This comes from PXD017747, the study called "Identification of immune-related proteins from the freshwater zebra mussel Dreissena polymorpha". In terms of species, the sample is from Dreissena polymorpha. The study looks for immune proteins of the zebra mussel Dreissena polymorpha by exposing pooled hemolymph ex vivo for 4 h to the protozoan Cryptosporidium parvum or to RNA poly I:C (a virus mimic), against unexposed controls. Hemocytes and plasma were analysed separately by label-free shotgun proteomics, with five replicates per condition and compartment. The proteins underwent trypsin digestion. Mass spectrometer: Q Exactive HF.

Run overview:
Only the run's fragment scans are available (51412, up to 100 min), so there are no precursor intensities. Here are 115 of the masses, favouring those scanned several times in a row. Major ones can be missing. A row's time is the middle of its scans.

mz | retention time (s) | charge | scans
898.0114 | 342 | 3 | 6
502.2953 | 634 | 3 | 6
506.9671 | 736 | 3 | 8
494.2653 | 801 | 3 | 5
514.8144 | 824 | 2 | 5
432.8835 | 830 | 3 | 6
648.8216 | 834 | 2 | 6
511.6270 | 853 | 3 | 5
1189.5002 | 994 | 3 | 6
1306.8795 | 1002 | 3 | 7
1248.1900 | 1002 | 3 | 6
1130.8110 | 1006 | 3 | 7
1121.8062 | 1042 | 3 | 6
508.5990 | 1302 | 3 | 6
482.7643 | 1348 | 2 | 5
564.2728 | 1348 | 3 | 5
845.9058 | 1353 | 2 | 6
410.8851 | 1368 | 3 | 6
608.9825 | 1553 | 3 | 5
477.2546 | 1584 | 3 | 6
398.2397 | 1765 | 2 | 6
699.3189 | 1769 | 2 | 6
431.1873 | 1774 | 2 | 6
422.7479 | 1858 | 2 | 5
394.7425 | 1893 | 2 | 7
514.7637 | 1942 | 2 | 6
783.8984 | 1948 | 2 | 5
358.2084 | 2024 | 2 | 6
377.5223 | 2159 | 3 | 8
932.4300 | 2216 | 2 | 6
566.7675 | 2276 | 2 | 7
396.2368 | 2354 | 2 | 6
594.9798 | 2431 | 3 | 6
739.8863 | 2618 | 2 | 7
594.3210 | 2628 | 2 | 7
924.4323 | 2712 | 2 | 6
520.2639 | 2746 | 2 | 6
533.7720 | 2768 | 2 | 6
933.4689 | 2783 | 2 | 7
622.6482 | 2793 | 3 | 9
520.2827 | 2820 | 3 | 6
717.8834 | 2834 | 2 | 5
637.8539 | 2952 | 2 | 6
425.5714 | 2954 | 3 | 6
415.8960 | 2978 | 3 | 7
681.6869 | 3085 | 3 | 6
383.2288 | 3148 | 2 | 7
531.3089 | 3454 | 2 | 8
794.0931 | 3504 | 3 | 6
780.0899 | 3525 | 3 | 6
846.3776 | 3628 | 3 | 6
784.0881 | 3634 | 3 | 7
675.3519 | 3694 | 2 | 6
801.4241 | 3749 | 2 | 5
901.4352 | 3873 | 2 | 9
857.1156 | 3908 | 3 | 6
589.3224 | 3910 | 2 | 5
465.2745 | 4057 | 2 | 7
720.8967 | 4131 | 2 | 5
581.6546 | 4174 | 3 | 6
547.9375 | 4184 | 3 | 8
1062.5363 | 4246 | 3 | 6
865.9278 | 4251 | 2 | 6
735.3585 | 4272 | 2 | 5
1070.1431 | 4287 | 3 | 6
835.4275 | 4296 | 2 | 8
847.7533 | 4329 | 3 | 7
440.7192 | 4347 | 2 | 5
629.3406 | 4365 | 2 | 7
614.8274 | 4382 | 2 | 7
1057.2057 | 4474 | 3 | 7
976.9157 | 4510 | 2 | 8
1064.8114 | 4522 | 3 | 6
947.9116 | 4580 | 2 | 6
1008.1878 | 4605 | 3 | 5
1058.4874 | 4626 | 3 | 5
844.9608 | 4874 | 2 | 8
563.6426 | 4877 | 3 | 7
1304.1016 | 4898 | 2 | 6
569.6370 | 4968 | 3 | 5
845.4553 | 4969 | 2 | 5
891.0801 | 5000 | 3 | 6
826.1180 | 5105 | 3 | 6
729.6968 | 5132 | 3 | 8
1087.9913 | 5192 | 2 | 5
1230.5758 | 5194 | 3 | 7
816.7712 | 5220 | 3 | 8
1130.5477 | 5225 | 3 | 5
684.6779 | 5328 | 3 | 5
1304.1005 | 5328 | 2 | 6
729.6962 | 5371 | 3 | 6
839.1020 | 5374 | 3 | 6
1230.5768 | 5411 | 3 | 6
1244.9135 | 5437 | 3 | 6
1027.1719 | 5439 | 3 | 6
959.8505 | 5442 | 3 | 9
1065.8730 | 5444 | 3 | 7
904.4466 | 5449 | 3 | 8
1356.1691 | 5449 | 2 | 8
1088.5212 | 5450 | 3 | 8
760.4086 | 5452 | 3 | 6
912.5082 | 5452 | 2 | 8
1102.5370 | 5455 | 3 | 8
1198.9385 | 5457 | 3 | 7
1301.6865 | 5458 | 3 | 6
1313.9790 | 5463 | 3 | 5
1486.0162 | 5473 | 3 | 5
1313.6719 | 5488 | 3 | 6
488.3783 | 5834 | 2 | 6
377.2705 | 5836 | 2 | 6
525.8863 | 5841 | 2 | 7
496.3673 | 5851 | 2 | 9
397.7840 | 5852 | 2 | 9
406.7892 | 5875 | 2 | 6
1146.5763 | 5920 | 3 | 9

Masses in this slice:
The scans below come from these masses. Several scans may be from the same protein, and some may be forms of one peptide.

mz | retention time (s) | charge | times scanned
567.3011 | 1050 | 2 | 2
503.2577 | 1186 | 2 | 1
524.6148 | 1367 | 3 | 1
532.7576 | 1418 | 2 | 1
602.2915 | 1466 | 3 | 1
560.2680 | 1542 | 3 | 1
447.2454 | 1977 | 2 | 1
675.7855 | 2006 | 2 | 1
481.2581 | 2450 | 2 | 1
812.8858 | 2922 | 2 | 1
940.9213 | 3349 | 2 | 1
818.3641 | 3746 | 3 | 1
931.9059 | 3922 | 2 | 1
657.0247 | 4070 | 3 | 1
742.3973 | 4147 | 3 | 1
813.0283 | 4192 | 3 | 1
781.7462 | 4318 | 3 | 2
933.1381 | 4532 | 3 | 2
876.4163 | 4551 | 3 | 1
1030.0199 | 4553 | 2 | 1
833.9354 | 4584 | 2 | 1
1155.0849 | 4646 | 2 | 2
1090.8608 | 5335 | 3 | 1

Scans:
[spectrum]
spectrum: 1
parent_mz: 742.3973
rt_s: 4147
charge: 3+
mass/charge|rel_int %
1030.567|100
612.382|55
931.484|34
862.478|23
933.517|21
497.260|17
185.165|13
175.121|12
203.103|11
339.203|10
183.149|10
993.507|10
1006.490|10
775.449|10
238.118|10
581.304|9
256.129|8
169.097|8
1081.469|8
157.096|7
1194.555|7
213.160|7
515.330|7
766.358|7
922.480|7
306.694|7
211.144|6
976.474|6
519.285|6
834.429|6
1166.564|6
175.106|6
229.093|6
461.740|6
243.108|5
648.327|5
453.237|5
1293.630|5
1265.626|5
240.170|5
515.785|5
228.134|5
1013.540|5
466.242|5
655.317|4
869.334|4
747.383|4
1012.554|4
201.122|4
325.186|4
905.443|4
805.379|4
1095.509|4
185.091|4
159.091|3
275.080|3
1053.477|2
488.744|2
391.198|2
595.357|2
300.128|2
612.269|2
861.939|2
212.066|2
Ion assignments: 169.097 [int. AP]; 175.106 [a2]; 175.121 [y1]; 183.149 [int. PL-CO]; 185.091 [b2-H2O]; 203.103 [b2]; 211.144 [int. PL]; 228.134 [int. LN]; 229.093 [int. NN]; 238.118 [int. PAS-H2O]; 243.108 [int. QN]; 256.129 [int. PAS]; 300.128 [int. NNA]; 306.694 [y6^2]; 325.186 [int. PGGL]; 339.203 [int. PLQ]; 515.330 [y5]; 515.785 [y10^2]; 581.304 [int. PLQNQ]; 595.357 [y6-NH3]; 612.382 [y6]; 775.449 [y7]; 834.429 [y16-NH3^2]; 862.478 [y8]; 933.517 [y9]; 993.507 [b9-NH3]; 1012.554 [y10-H2O]; 1013.540 [y10-NH3]; 1030.567 [y10]
Leading candidate: TTPLQNQLNNAPASYPGGLLR (90%)
From: Protein DD3-3 (DPMN_035789, A0A9D4MAC3)

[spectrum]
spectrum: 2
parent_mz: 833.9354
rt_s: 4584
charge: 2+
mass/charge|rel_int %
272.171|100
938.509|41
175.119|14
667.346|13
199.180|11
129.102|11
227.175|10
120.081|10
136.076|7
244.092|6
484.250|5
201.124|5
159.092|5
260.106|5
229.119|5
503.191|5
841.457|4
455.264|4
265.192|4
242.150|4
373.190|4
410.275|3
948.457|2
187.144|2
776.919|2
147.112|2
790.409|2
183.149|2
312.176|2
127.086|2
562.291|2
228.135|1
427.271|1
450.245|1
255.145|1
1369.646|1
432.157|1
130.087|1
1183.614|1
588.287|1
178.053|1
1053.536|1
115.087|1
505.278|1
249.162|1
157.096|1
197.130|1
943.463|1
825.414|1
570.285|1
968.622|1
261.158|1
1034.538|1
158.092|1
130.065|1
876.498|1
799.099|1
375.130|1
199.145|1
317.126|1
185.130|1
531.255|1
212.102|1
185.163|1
Ion assignments: 120.081 [F immonium]; 158.092 [y1-NH3]; 175.119 [y1]; 185.130 [int. LA]; 199.180 [a2]; 227.175 [b2]; 242.150 [int. LAG]; 244.092 [int. QD]; 255.145 [y2-NH3]; 260.106 [int. MQ]; 261.158 [int. FI]; 272.171 [y2]; 317.126 [int. GMQ]; 373.190 [int. LAGM]; 432.157 [int. GMQD]; 455.264 [int. PPFI]; 484.250 [y4]; 667.346 [int. PPFIPD]; 825.414 [prec-NH3^2]; 841.457 [y7]; 938.509 [y8]; 1053.536 [y9]; 1183.614 [b11]; 1369.646 [y12]
Leading candidate: LLAGMQDPPFIPDPR (99%)
From: G protein-coupled receptor kinase (DPMN_067418, A0A9D3YZM2)

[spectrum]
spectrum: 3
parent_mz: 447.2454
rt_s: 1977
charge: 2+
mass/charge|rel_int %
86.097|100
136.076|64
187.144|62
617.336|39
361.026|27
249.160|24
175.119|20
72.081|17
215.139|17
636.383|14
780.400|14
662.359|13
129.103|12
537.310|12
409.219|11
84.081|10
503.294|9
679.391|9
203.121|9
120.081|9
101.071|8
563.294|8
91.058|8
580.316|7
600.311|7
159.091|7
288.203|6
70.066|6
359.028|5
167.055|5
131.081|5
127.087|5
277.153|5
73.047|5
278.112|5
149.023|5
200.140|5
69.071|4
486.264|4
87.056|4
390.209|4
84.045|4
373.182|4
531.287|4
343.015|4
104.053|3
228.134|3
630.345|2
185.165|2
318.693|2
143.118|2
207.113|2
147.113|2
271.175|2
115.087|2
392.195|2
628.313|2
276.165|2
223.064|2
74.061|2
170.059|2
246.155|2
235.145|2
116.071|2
Ion assignments: 74.061 [T immonium]; 86.097 [L/I immonium]; 87.056 [N immonium]; 136.076 [Y immonium]; 175.119 [y1]; 200.140 [int. NL-CO]; 228.134 [int. NL]; 249.160 [a2]; 276.165 [y2]; 277.153 [b2]; 278.112 [int. YN]; 390.209 [y3]; 503.294 [y4]; 600.311 [b5-H2O]; 617.336 [y5]; 780.400 [y6]
Leading candidate: IYNLNTR (99%)
From: Protein DD3-3 (DPMN_035789, A0A9D4MAC3)

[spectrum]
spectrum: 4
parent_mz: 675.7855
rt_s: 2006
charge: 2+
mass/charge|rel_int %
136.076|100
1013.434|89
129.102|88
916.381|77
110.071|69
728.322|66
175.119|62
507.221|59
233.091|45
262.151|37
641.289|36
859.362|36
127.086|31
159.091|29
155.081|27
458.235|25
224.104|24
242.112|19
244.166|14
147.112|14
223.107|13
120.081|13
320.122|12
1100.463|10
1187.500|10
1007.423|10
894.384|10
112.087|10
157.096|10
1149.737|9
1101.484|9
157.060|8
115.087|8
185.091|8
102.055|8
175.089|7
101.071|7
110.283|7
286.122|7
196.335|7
Ion assignments: 102.055 [E immonium]; 112.087 [R-NH3 immonium]; 127.086 [int. PG-CO]; 136.076 [Y immonium]; 155.081 [int. PG]; 157.096 [int. SP-CO]; 175.119 [y1]; 185.091 [int. SP]; 223.107 [a2]; 224.104 [int. SPG-H2O]; 233.091 [b2-H2O]; 242.112 [int. SPG]; 262.151 [y2]; 286.122 [int. PGM]; 320.122 [b3-H2O]; 507.221 [y9^2]; 641.289 [y5]; 728.322 [y6]; 859.362 [y7]; 916.381 [y8]; 1013.434 [y9]; 1100.463 [y10]; 1187.500 [y11]
Leading candidate: YSSPGMSSYESR (99%)
From: LIM zinc-binding domain-containing protein (DPMN_157902, A0A9D4ELF1)

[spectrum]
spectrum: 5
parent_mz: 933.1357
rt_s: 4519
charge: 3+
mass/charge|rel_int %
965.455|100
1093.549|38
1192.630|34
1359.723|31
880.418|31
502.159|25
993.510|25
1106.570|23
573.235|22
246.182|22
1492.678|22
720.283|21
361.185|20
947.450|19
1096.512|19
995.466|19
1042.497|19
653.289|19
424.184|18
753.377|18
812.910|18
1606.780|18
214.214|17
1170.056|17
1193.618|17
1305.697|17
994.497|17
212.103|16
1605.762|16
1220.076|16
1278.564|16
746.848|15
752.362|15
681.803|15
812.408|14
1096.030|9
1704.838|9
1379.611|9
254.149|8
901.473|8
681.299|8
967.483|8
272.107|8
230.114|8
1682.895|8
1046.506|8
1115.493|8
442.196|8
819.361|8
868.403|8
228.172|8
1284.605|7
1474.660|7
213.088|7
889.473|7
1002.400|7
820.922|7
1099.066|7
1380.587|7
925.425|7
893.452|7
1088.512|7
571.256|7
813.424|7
Ion assignments: 213.088 [int. PD]; 228.172 [y2-H2O]; 246.182 [y2]; 272.107 [b2]; 502.159 [b4]; 681.299 [b11-H2O^2]; 720.283 [int. PDNTYE]; 746.848 [b12^2]; 753.377 [y6]; 868.403 [y7]; 889.473 [y15-H2O^2]; 947.450 [y8-H2O]; 965.455 [y8]; 1002.400 [b8]; 1093.549 [y9]; 1099.066 [y18^2]; 1115.493 [b9]; 1192.630 [y10]; 1278.564 [b10]; 1305.697 [y11]; 1379.611 [b11]; 1474.660 [b12-H2O]; 1492.678 [b12]; 1605.762 [b13]; 1682.895 [y14]; 1704.838 [b14]
Leading candidate: C(pyrocam)KDDVYTHLYTLIVKPDNTYEVK (75%)
From: Calreticulin (DPMN_030533, A0A9D4RI67), if the peptide is right

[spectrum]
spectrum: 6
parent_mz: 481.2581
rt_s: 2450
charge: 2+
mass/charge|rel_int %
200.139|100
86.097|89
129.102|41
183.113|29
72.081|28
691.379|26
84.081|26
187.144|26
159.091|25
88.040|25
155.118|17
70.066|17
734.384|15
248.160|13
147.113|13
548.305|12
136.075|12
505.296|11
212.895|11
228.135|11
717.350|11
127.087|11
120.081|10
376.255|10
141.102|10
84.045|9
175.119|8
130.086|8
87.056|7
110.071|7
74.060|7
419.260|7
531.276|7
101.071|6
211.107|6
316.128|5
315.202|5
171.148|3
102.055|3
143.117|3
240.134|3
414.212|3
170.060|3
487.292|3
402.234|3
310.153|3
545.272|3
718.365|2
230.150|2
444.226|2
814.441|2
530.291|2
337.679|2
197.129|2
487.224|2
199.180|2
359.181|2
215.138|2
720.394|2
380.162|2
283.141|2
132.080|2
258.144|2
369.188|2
Ion assignments: 74.060 [T immonium]; 84.045 [E-H2O immonium]; 84.081 [K-NH3 immonium]; 86.097 [L/I immonium]; 87.056 [a1]; 102.055 [E immonium]; 129.102 [y1-H2O]; 130.086 [y1-NH3]; 147.113 [y1]; 159.091 [W immonium]; 200.139 [a2]; 211.107 [b2-NH3]; 228.135 [b2]; 230.150 [y2-H2O]; 248.160 [y2]; 316.128 [int. WE]; 359.181 [y5-NH3^2]; 402.234 [y3-NH3]; 414.212 [b3]; 419.260 [y3]; 530.291 [y4-H2O]; 531.276 [y4-NH3]; 548.305 [y4]; 717.350 [y5-NH3]; 734.384 [y5]
Leading candidate: NLWEK(carb)TK (90%)
From: Calreticulin (DPMN_030533, A0A9D4RI67)

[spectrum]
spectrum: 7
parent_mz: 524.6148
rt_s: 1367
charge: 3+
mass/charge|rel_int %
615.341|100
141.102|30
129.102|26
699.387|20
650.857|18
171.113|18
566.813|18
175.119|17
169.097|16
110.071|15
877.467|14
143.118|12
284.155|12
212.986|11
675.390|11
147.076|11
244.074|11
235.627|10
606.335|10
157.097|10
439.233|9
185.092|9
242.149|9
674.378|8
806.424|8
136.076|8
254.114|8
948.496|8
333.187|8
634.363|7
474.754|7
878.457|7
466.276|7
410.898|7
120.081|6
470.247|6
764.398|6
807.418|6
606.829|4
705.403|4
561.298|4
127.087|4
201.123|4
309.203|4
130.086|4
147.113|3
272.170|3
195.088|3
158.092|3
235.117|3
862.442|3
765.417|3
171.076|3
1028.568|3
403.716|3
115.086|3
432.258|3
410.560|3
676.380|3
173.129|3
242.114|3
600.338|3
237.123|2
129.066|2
Ion assignments: 147.076 [a2]; 158.092 [y1-NH3]; 175.119 [y1]; 254.114 [b3-H2O]; 272.170 [y2]; 466.276 [y4]; 566.813 [y11^2]; 606.335 [y12-H2O^2]; 606.829 [y12-NH3^2]; 615.341 [y12^2]; 634.363 [y6]; 650.857 [y13^2]; 699.387 [y14^2]; 705.403 [y7]; 1028.568 [y10-NH3]
Leading candidate: SSPAPSPSRAPAPPPR (99%)
From: Uncharacterized protein (DPMN_006475, A0A9D4MVI4)

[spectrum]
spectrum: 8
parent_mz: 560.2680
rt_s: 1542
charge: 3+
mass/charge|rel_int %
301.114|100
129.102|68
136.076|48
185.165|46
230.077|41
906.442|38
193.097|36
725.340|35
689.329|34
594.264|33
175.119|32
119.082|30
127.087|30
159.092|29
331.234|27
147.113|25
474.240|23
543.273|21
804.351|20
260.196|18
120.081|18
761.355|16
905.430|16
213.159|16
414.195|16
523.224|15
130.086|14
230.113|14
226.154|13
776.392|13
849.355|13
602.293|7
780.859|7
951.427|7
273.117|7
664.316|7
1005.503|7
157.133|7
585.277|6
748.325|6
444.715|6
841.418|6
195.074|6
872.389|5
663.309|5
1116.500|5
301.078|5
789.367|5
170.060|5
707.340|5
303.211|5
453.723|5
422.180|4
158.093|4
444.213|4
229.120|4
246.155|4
Ion assignments: 120.081 [F immonium]; 158.093 [y1-NH3]; 175.119 [y1]; 230.113 [b2]; 246.155 [y2]; 474.240 [y4]; 585.277 [y5-NH3]; 594.264 [b10-H2O^2]; 602.293 [y5]; 689.329 [y6]; 725.340 [y12^2]; 780.859 [y13-NH3^2]; 789.367 [y13^2]; 804.351 [y7]; 951.427 [y8]
Leading candidate: TQNDRIFDSQNNAR (99%)
From: Protein DD3-3 (DPMN_035789, A0A9D4MAC3)

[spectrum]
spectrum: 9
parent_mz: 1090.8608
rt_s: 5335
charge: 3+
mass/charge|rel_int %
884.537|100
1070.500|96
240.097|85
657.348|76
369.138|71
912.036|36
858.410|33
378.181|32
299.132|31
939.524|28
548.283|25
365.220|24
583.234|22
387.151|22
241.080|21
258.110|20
Ion assignments: 240.097 [b2-H2O]; 241.080 [b2-NH3]; 258.110 [b2]; 369.138 [b3-H2O]; 378.181 [y3]; 387.151 [b3]; 548.283 [y5]; 583.234 [b5-H2O]; 858.410 [y7]; 1070.500 [y9]
Leading candidate: EQEVDALTQLLMQGLEGTKDPDFYGIC(cam)AK picked at isotope +1 (55%)
From: LIM zinc-binding domain-containing protein (DPMN_157902, A0A9D4ELF1), if the peptide is right

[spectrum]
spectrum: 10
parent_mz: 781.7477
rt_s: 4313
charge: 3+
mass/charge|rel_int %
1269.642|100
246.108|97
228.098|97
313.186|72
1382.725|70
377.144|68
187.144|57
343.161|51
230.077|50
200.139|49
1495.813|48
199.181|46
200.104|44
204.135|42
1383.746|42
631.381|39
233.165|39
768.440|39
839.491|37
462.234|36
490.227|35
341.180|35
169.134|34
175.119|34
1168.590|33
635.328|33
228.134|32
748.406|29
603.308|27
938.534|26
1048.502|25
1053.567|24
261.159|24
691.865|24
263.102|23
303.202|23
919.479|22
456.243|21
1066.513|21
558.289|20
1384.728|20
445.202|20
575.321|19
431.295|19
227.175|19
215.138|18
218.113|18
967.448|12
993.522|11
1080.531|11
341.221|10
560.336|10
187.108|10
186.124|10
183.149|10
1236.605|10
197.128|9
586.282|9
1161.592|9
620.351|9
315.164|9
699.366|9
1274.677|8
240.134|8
Ion assignments: 186.124 [y2-H2O]; 187.108 [y2-NH3]; 187.144 [int. TI-CO]; 197.128 [int. TI-H2O]; 199.181 [int. IL-CO]; 200.139 [int. NI-CO]; 204.135 [y2]; 215.138 [int. TI]; 218.113 [a3]; 227.175 [int. IL]; 228.098 [b3-H2O]; 228.134 [int. NI]; 230.077 [int. DN]; 233.165 [int. IF-CO]; 246.108 [b3]; 261.159 [int. IF]; 263.102 [int. FD]; 303.202 [y3]; 341.180 [b4-H2O]; 343.161 [int. DNI]; 377.144 [int. FDN]; 431.295 [y4]; 456.243 [int. DNIL]; 490.227 [int. IFDN]; 560.336 [y5]; 631.381 [y6]; 635.328 [y12^2]; 691.865 [y13^2]; 748.406 [y14^2]; 768.440 [y7]; 919.479 [y17^2]; 938.534 [y9]; 1053.567 [y10]; 1168.590 [y11]; 1269.642 [y12]; 1382.725 [y13]; 1495.813 [y14]
Leading candidate: SGTIFDNILITDDVAHAEKVGK (99%)
From: Calreticulin (DPMN_030533, A0A9D4RI67)

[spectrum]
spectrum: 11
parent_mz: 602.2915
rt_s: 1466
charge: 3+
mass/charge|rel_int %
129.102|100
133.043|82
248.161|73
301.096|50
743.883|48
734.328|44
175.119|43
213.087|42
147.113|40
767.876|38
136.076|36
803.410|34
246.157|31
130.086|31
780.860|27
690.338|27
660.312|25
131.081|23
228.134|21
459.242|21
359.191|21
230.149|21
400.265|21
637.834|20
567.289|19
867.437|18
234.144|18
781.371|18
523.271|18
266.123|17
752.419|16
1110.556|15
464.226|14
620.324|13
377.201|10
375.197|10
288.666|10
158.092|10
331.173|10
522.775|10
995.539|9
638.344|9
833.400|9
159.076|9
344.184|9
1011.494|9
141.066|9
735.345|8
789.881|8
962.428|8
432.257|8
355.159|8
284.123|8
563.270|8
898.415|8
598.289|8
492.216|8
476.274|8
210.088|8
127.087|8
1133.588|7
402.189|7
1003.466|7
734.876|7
Ion assignments: 129.102 [y1-H2O]; 130.086 [y1-NH3]; 131.081 [a2]; 133.043 [C(cam) immonium]; 136.076 [Y immonium]; 141.066 [b2-H2O]; 147.113 [y1]; 159.076 [b2]; 230.149 [y2-H2O]; 248.161 [y2]; 284.123 [int. PDA]; 301.096 [b3-H2O]; 355.159 [int. PDAA]; 359.191 [y3-H2O]; 377.201 [y3]; 459.242 [y4-NH3]; 476.274 [y4]; 492.216 [int. PDAAH]; 637.834 [y11^2]; 734.876 [y13-H2O^2]; 743.883 [y13^2]; 752.419 [y6]; 867.437 [y7]; 995.539 [y8]
Leading candidate: ASC(cam)PDAAHKDYIVETK (99%)
From: Protein DD3-3 (DPMN_035789, A0A9D4MAC3)

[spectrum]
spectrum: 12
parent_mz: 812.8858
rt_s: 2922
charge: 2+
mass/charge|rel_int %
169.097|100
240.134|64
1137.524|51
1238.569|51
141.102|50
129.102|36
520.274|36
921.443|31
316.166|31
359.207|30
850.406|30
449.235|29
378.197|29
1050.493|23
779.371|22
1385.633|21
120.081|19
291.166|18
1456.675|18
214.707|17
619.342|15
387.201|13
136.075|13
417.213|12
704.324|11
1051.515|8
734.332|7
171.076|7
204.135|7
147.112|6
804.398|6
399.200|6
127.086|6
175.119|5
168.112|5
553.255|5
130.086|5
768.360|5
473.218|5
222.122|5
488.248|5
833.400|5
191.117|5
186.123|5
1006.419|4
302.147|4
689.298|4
Ion assignments: 120.081 [F immonium]; 129.102 [y1-H2O]; 130.086 [y1-NH3]; 141.102 [a2]; 147.112 [y1]; 169.097 [b2]; 186.123 [y2-H2O]; 204.135 [y2]; 222.122 [b3-H2O]; 240.134 [b3]; 291.166 [y3]; 316.166 [int. PAF]; 359.207 [a4]; 378.197 [y4]; 387.201 [b4]; 417.213 [int. PAFT]; 449.235 [y5]; 488.248 [b5]; 520.274 [y6]; 619.342 [y7]; 704.324 [b7]; 768.360 [y16-H2O^2]; 779.371 [y8]; 850.406 [y9]; 921.443 [y10]; 1006.419 [b10]; 1050.493 [y11]; 1137.524 [y12]; 1238.569 [y13]; 1385.633 [y14]; 1456.675 [y15]
Leading candidate: APAFTSEAAC(cam)VAASSGK (99%)
From: Protein DD3-3 (DPMN_035789, A0A9D4MAC3)

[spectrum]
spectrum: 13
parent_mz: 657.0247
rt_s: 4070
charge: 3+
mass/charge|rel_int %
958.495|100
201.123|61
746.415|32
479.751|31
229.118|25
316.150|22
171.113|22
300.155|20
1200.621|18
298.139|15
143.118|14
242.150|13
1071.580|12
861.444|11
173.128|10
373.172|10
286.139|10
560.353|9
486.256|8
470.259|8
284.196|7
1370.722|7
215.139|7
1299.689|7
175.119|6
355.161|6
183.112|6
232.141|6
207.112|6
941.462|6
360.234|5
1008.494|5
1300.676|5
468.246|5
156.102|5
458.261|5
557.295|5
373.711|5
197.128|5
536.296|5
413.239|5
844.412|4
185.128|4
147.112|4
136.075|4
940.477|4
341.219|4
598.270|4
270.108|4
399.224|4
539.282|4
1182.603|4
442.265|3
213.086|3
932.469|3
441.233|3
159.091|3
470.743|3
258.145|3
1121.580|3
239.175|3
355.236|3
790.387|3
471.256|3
Ion assignments: 143.118 [int. LG-CO]; 171.113 [int. LG]; 173.128 [a2]; 175.119 [y1]; 183.112 [b2-H2O]; 185.128 [int. LA]; 201.123 [b2]; 213.086 [int. PD]; 229.118 [int. DL]; 232.141 [y2]; 242.150 [int. GLA]; 270.108 [int. PDG]; 284.196 [int. LGL]; 286.139 [int. DLG]; 298.139 [b3-H2O]; 300.155 [int. AVE]; 316.150 [b3]; 341.219 [int. GLAV]; 355.236 [int. LGLA]; 360.234 [y3]; 373.172 [int. SDLG]; 373.711 [y7^2]; 399.224 [int. DLGL]; 413.239 [int. LAVE]; 458.261 [a5]; 468.246 [b5-H2O]; 470.743 [y9-H2O^2]; 479.751 [y9^2]; 486.256 [b5]; 536.296 [y10^2]; 560.353 [y5]; 746.415 [y7]; 844.412 [y8-NH3]; 861.444 [y8]; 940.477 [y9-H2O]; 941.462 [y9-NH3]; 958.495 [y9]; 1071.580 [y10]; 1182.603 [y11-H2O]; 1200.621 [y11]; 1299.689 [y12]; 1370.722 [y13]
Leading candidate: ISDLGLAVEIPDGESIKGR (98%)
From: G protein-coupled receptor kinase (DPMN_067418, A0A9D3YZM2)

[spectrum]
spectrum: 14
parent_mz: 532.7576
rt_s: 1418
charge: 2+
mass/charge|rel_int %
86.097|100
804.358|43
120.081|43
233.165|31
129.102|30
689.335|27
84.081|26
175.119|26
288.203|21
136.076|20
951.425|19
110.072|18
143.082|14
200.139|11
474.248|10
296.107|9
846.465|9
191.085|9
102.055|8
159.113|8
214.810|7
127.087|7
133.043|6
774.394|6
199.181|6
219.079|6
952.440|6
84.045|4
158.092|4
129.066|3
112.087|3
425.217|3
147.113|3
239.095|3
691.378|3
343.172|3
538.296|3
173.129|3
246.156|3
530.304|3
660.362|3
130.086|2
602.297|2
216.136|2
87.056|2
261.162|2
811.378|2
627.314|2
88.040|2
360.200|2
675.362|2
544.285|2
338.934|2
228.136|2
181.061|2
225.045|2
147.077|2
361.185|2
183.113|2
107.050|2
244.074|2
Relative to scan 8, this peptide measures about 614.28 Da lighter. Shared peaks include scan 8's y1, y2, y4, y5, y6, y7 and y8.
Ion assignments: 84.045 [Q-NH3 immonium]; 86.097 [L/I immonium]; 87.056 [N immonium]; 88.040 [D immonium]; 112.087 [R-NH3 immonium]; 120.081 [F immonium]; 158.092 [y1-NH3]; 175.119 [y1]; 233.165 [a2]; 246.156 [y2]; 261.162 [b2]; 343.172 [y3-NH3]; 360.200 [y3]; 474.248 [y4]; 602.297 [y5]; 689.335 [y6]; 804.358 [y7]; 951.425 [y8]
Leading candidate: IFDSQNNAR (99%)
From: Protein DD3-3 (DPMN_035789, A0A9D4MAC3)

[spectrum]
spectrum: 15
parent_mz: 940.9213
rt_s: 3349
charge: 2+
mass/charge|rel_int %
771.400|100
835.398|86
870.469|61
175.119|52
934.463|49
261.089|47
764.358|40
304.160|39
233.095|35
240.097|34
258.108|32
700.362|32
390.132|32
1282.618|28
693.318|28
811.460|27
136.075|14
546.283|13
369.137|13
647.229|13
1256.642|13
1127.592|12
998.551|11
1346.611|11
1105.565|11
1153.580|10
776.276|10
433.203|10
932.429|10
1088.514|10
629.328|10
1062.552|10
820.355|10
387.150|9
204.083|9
Ion assignments: -
Leading candidate: no confident match

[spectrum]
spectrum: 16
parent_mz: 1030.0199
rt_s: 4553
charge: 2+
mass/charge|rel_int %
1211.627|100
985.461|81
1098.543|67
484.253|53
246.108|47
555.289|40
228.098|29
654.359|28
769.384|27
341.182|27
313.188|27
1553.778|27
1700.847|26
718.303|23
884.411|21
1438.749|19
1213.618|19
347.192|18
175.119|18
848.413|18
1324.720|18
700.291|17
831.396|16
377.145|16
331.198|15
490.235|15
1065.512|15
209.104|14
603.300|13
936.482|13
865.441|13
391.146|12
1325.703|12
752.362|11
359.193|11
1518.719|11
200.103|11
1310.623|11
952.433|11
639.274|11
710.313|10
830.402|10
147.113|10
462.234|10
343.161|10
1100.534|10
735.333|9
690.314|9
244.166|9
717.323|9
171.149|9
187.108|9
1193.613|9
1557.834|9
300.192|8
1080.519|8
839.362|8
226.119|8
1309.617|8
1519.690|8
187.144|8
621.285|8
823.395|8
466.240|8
Relative to scan 10, this peptide measures about 284.20 Da lighter. Recurring here: that scan's b3. Moved by the same mass: scan 10's y6 to 347.192 (y3 here), y7 to 484.253 (y4 here), y10 to 769.384 (y7 here), y11 to 884.411 (y8 here), y12 to 985.461 (y9 here).
Ion assignments: 147.113 [y1]; 209.104 [int. AH]; 228.098 [b3-H2O]; 246.108 [b3]; 331.198 [a4]; 341.182 [b4-H2O]; 343.161 [int. DNI]; 347.192 [y3]; 359.193 [b4]; 377.145 [int. FDN]; 466.240 [y4-H2O]; 484.253 [y4]; 555.289 [y5]; 621.285 [b6]; 654.359 [y6]; 717.323 [b7-H2O]; 718.303 [b7-NH3]; 735.333 [b7]; 752.362 [y7-NH3]; 769.384 [y7]; 830.402 [b8-H2O]; 831.396 [b8-NH3]; 848.413 [b8]; 884.411 [y8]; 985.461 [y9]; 1098.543 [y10]; 1193.613 [y11-H2O]; 1211.627 [y11]; 1324.720 [y12]; 1438.749 [y13]; 1553.778 [y14]; 1700.847 [y15]
Leading candidate: SGTIFDNILITDDVAHAEK (99%)
From: Calreticulin (DPMN_030533, A0A9D4RI67)

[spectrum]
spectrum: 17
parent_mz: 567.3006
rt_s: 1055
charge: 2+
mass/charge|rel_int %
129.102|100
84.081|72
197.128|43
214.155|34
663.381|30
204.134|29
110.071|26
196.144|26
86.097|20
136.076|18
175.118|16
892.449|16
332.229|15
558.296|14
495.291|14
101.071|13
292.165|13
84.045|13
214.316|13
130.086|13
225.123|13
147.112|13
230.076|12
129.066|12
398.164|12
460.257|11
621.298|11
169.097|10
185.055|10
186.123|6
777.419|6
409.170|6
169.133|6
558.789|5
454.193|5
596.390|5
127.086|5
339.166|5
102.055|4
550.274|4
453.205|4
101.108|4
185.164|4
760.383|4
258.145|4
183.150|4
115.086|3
Ion assignments: 84.045 [Q-NH3 immonium]; 84.081 [K-NH3 immonium]; 86.097 [L/I immonium]; 101.071 [a1]; 101.108 [K immonium]; 129.102 [y1-H2O]; 130.086 [y1-NH3]; 136.076 [Y immonium]; 147.112 [y1]; 186.123 [y2-H2O]; 204.134 [y2]; 214.155 [a2]; 225.123 [b2-NH3]; 332.229 [y3]; 339.166 [b3-H2O]; 398.164 [int. DNPA]; 453.205 [b4-H2O]; 454.193 [b4-NH3]; 460.257 [int. PAYK]; 495.291 [y4]; 558.296 [prec-H2O^2]; 558.789 [prec-NH3^2]; 621.298 [b6-H2O]; 663.381 [y6]; 777.419 [y7]; 892.449 [y8]
Leading candidate: QIDNPAYKGK (99%)
From: Calreticulin (DPMN_030533, A0A9D4RI67)

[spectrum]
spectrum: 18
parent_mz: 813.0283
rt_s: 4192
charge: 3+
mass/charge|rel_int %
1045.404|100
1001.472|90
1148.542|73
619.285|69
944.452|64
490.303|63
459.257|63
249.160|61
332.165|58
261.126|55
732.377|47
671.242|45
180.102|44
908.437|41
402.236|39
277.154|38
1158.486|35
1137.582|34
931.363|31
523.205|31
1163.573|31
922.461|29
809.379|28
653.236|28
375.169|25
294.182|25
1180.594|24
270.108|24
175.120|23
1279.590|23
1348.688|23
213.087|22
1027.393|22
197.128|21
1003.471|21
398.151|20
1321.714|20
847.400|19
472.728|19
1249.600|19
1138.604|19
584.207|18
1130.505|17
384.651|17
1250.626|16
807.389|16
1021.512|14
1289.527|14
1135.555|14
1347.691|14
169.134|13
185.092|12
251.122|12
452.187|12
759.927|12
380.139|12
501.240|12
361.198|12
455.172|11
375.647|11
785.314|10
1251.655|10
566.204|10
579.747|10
Ion assignments: 185.092 [int. SP]; 213.087 [int. PD]; 270.108 [int. GPD]; 375.169 [int. PYN]; 375.647 [b7-H2O^2]; 380.139 [b3-H2O]; 384.651 [b7^2]; 398.151 [b3]; 402.236 [y4]; 455.172 [b4]; 459.257 [y5]; 472.728 [y9^2]; 501.240 [y10^2]; 523.205 [b9^2]; 566.204 [b5-H2O]; 579.747 [b10^2]; 584.207 [b5]; 619.285 [y6]; 653.236 [b6-H2O]; 671.242 [b6]; 732.377 [y7]; 847.400 [y8]; 931.363 [b8]; 944.452 [y9]; 1001.472 [y10]; 1027.393 [b9-H2O]; 1045.404 [b9]; 1148.542 [y11]; 1158.486 [b10]; 1279.590 [y12]; 1289.527 [b11]
Leading candidate: EMHGESPYNIMFGPDIC(cam)GPGTK (99%)
From: Calreticulin (DPMN_030533, A0A9D4RI67)
Probably mixed in: YLVNNLTSDDPVFK [z=2] - 277.154 [b2]; 294.182 [y2]; 490.303 [y4]; 807.389 [y7]; 908.437 [y8]; 1249.600 [y11]

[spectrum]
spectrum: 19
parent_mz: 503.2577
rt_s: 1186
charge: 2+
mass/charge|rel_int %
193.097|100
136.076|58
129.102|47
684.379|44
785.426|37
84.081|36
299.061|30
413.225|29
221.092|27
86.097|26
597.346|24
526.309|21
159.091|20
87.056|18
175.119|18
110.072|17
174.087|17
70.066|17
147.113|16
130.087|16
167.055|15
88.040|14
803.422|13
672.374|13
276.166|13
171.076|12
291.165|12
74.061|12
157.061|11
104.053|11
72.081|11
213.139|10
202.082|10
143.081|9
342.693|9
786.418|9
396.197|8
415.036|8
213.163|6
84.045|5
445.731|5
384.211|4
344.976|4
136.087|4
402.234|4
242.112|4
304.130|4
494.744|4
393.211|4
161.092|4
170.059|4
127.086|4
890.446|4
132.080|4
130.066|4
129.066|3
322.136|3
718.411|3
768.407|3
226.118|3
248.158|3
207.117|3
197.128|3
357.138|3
Ion assignments: 74.061 [T immonium]; 86.097 [L/I immonium]; 110.072 [H immonium]; 136.076 [Y immonium]; 175.119 [y1]; 193.097 [a2]; 221.092 [b2]; 276.166 [y2]; 304.130 [b3-H2O]; 322.136 [b3]; 342.693 [y6^2]; 384.211 [y7-H2O^2]; 396.197 [y3-NH3]; 413.225 [y3]; 494.744 [prec-NH3^2]; 526.309 [y4]; 597.346 [y5]; 684.379 [y6]; 785.426 [y7]
Leading candidate: GYTSAIHTR (99%)
From: Protein DD3-3 (DPMN_035789, A0A9D4MAC3)

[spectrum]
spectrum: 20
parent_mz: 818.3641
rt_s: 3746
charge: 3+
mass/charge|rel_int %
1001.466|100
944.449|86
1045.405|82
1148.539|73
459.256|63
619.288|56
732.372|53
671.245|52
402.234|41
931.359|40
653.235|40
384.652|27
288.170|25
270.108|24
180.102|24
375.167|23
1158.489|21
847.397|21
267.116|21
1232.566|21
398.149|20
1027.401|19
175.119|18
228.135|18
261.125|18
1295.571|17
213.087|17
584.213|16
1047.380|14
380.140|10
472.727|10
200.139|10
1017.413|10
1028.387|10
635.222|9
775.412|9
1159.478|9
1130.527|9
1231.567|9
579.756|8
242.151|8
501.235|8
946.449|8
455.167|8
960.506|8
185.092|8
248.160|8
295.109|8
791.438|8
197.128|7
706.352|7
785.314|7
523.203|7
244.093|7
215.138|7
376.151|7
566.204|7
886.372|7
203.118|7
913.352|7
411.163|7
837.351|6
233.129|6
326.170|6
Compared with scan 18, the neutral mass is about 16.01 Da heavier. Recurring here: that scan's y6, y7, y8, y9, y9^2, y10, y10^2 and y11. Moved by the same mass: scan 18's y12 to 1295.571.
Ion assignments: 185.092 [int. SP]; 200.139 [int. NI-CO]; 213.087 [int. PD]; 228.135 [int. NI]; 233.129 [int. PY-CO]; 248.160 [y2]; 261.125 [int. PY]; 267.116 [int. M(ox)F-CO]; 270.108 [int. GPD]; 295.109 [int. M(ox)F]; 326.170 [int. PDI]; 375.167 [int. PYN]; 380.140 [b3-H2O]; 384.652 [b7^2]; 398.149 [b3]; 402.234 [y4]; 411.163 [int. HGES]; 455.167 [b4]; 459.256 [y5]; 472.727 [y9^2]; 501.235 [y10^2]; 523.203 [b9^2]; 566.204 [b5-H2O]; 584.213 [b5]; 619.288 [y6]; 653.235 [b6-H2O]; 671.245 [b6]; 732.372 [y7]; 847.397 [y8]; 913.352 [b8-H2O]; 931.359 [b8]; 944.449 [y9]; 1001.466 [y10]; 1017.413 [b18-H2O^2]; 1027.401 [b9-H2O]; 1028.387 [b9-NH3]; 1045.405 [b9]; 1130.527 [y11-H2O]; 1148.539 [y11]; 1158.489 [b10]; 1295.571 [y12]
Leading candidate: EMHGESPYNIM(ox)FGPDIC(cam)GPGTK (90%)
From: Calreticulin (DPMN_030533, A0A9D4RI67)

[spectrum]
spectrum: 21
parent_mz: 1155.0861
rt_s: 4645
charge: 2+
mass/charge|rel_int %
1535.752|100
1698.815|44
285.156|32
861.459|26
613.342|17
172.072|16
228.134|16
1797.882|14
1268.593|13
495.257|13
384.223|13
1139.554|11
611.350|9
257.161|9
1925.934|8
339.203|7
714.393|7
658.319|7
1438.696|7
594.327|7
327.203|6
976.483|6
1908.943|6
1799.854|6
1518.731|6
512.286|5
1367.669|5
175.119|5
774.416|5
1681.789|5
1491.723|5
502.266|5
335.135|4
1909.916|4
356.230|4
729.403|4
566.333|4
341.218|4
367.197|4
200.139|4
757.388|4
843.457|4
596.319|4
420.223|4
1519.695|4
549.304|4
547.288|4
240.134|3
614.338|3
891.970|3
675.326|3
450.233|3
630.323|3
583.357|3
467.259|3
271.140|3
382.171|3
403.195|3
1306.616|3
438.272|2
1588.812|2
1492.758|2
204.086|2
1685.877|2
Ion assignments: 172.072 [b2]; 175.119 [y1]; 200.139 [int. NI-CO]; 228.134 [int. NI]; 257.161 [a3]; 285.156 [b3]; 327.203 [int. NIV]; 341.218 [int. IVQ]; 356.230 [a4]; 367.197 [b4-NH3]; 384.223 [b4]; 495.257 [b5-NH3]; 512.286 [b5]; 583.357 [a6]; 594.327 [b6-NH3]; 596.319 [y5-NH3]; 611.350 [b6]; 613.342 [y5]; 675.326 [y11-H2O^2]; 714.393 [y6]; 757.388 [b7-NH3]; 774.416 [b7]; 861.459 [y7]; 976.483 [y8]; 1139.554 [y9]; 1268.593 [y10]; 1367.669 [y11]; 1438.696 [y12]; 1518.731 [y13-NH3]; 1535.752 [y13]; 1681.789 [y14-NH3]; 1698.815 [y14]; 1797.882 [y15]; 1925.934 [y16]
Leading candidate: GNIVQVYPAVEYDFTPNNLR (99%)
From: Protein DD3-3 (DPMN_035789, A0A9D4MAC3)

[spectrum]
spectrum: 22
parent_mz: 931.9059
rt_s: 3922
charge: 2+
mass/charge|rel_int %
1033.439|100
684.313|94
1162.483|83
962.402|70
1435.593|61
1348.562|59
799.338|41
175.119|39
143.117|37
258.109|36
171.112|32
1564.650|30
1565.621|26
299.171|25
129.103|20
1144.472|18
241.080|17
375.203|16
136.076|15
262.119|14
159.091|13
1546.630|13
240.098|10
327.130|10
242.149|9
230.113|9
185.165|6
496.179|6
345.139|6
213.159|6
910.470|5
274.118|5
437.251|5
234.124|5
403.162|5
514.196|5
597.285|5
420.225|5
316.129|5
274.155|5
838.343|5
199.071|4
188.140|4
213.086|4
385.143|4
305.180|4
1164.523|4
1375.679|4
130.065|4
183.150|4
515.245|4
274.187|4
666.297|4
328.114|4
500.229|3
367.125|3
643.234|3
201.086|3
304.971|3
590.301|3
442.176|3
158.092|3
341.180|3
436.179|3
Ion assignments: 136.076 [Y immonium]; 143.117 [a2]; 158.092 [y1-NH3]; 159.091 [W immonium]; 171.112 [b2]; 175.119 [y1]; 201.086 [int. EA]; 230.113 [int. QE-CO]; 240.098 [int. QE-H2O]; 242.149 [int. LQ]; 258.109 [int. QE]; 274.118 [int. SW]; 274.187 [y2]; 299.171 [b3]; 316.129 [int. WE]; 327.130 [int. QES-H2O]; 345.139 [int. QES]; 403.162 [int. ESW]; 420.225 [y3-NH3]; 437.251 [y3]; 515.245 [b5]; 597.285 [y4]; 666.297 [y5-H2O]; 684.313 [y5]; 799.338 [y6]; 838.343 [y13-NH3^2]; 962.402 [y7]; 1033.439 [y8]; 1144.472 [y9-H2O]; 1162.483 [y9]; 1348.562 [y10]; 1435.593 [y11]; 1546.630 [y12-H2O]
Leading candidate: GLQESWEAYDSC(cam)YVR (99%)
From: Protein DD3-3 (DPMN_035789, A0A9D4MAC3)

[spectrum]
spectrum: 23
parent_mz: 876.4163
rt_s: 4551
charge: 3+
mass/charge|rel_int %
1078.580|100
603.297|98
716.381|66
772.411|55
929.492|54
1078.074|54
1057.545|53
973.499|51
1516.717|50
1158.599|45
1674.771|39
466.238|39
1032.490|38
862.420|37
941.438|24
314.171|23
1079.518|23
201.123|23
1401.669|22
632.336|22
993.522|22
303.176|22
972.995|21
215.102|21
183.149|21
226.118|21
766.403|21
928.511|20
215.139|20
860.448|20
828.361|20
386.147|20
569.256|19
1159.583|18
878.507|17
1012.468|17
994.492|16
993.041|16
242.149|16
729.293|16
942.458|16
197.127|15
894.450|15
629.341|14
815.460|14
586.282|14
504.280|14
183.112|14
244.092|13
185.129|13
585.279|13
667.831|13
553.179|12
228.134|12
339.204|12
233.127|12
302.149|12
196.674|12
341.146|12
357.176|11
Ion assignments: 302.149 [y4^2]; 303.176 [y2]; 341.146 [int. PQD]; 386.147 [b3]; 466.238 [y3]; 569.256 [int. PQDDI]; 586.282 [y4-NH3]; 603.297 [y4]; 716.381 [y5]; 729.293 [b6]; 815.460 [y6]; 828.361 [b7]; 929.492 [y7]; 941.438 [b8]; 1012.468 [b9]; 1057.545 [y8]; 1158.599 [y9]; 1401.669 [y11]; 1516.717 [y12]
Leading candidate: C(cam)PQDDIVLAVDNETQNVIHYQR (90%)
From: Translation initiation factor eIF2B subunit epsilon (DPMN_116604, A0A9D4KNB9)

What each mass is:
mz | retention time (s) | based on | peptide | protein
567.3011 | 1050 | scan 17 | QIDNPAYKGK | Calreticulin (A0A9D4RI67)
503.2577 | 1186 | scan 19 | GYTSAIHTR | Protein DD3-3 (A0A9D4MAC3)
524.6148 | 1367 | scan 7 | SSPAPSPSRAPAPPPR | Uncharacterized protein (A0A9D4MVI4)
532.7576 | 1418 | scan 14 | IFDSQNNAR | Protein DD3-3 (A0A9D4MAC3)
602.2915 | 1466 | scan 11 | ASC(cam)PDAAHKDYIVETK | Protein DD3-3 (A0A9D4MAC3)
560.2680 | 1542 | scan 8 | TQNDRIFDSQNNAR | Protein DD3-3 (A0A9D4MAC3)
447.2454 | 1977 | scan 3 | IYNLNTR | Protein DD3-3 (A0A9D4MAC3)
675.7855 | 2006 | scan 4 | YSSPGMSSYESR | LIM zinc-binding domain-containing protein (A0A9D4ELF1)
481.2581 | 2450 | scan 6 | NLWEK(carb)TK | Calreticulin (A0A9D4RI67)
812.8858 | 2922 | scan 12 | APAFTSEAAC(cam)VAASSGK | Protein DD3-3 (A0A9D4MAC3)
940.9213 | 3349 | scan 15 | unknown | -
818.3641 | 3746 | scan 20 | EMHGESPYNIM(ox)FGPDIC(cam)GPGTK | Calreticulin (A0A9D4RI67)
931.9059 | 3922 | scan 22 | GLQESWEAYDSC(cam)YVR | Protein DD3-3 (A0A9D4MAC3)
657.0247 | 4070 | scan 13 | ISDLGLAVEIPDGESIKGR | G protein-coupled receptor kinase (A0A9D3YZM2)
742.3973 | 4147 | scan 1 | TTPLQNQLNNAPASYPGGLLR | Protein DD3-3 (A0A9D4MAC3)
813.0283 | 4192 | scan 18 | EMHGESPYNIMFGPDIC(cam)GPGTK | Calreticulin (A0A9D4RI67)
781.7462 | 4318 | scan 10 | SGTIFDNILITDDVAHAEKVGK | Calreticulin (A0A9D4RI67)
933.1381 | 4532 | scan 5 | C(pyrocam)KDDVYTHLYTLIVKPDNTYEVK (uncertain) | Calreticulin (A0A9D4RI67), if the peptide is right
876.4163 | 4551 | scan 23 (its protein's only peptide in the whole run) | C(cam)PQDDIVLAVDNETQNVIHYQR | Translation initiation factor eIF2B subunit epsilon (A0A9D4KNB9) (rests on one peptide)
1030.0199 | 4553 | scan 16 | SGTIFDNILITDDVAHAEK | Calreticulin (A0A9D4RI67)
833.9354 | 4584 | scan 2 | LLAGMQDPPFIPDPR | G protein-coupled receptor kinase (A0A9D3YZM2)
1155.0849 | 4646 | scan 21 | GNIVQVYPAVEYDFTPNNLR | Protein DD3-3 (A0A9D4MAC3)
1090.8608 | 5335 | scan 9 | EQEVDALTQLLMQGLEGTKDPDFYGIC(cam)AK picked at isotope +1 (uncertain) | LIM zinc-binding domain-containing protein (A0A9D4ELF1), if the peptide is right

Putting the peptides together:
- Scans 1, 3, 8, 11, 12, 14, 19, 21 and 22: 9 peptides of Protein DD3-3 (DPMN_035789, A0A9D4MAC3). These scans cover residues 138-151, 268-282, 301-309, 403-419, 565-571, 575-594 and 693-729 of its 757 residues.
- Scans 2 and 13: 2 peptides of G protein-coupled receptor kinase (DPMN_067418, A0A9D3YZM2). These scans cover residues 328-346 and 457-471 of its 566 residues.
- Scans 6, 10, 16, 17, 18 and 20: 5 peptides of Calreticulin (DPMN_030533, A0A9D4RI67). These scans cover residues 122-143, 280-289 and 324-352 of its 416 residues. Scan 5 may belong here too.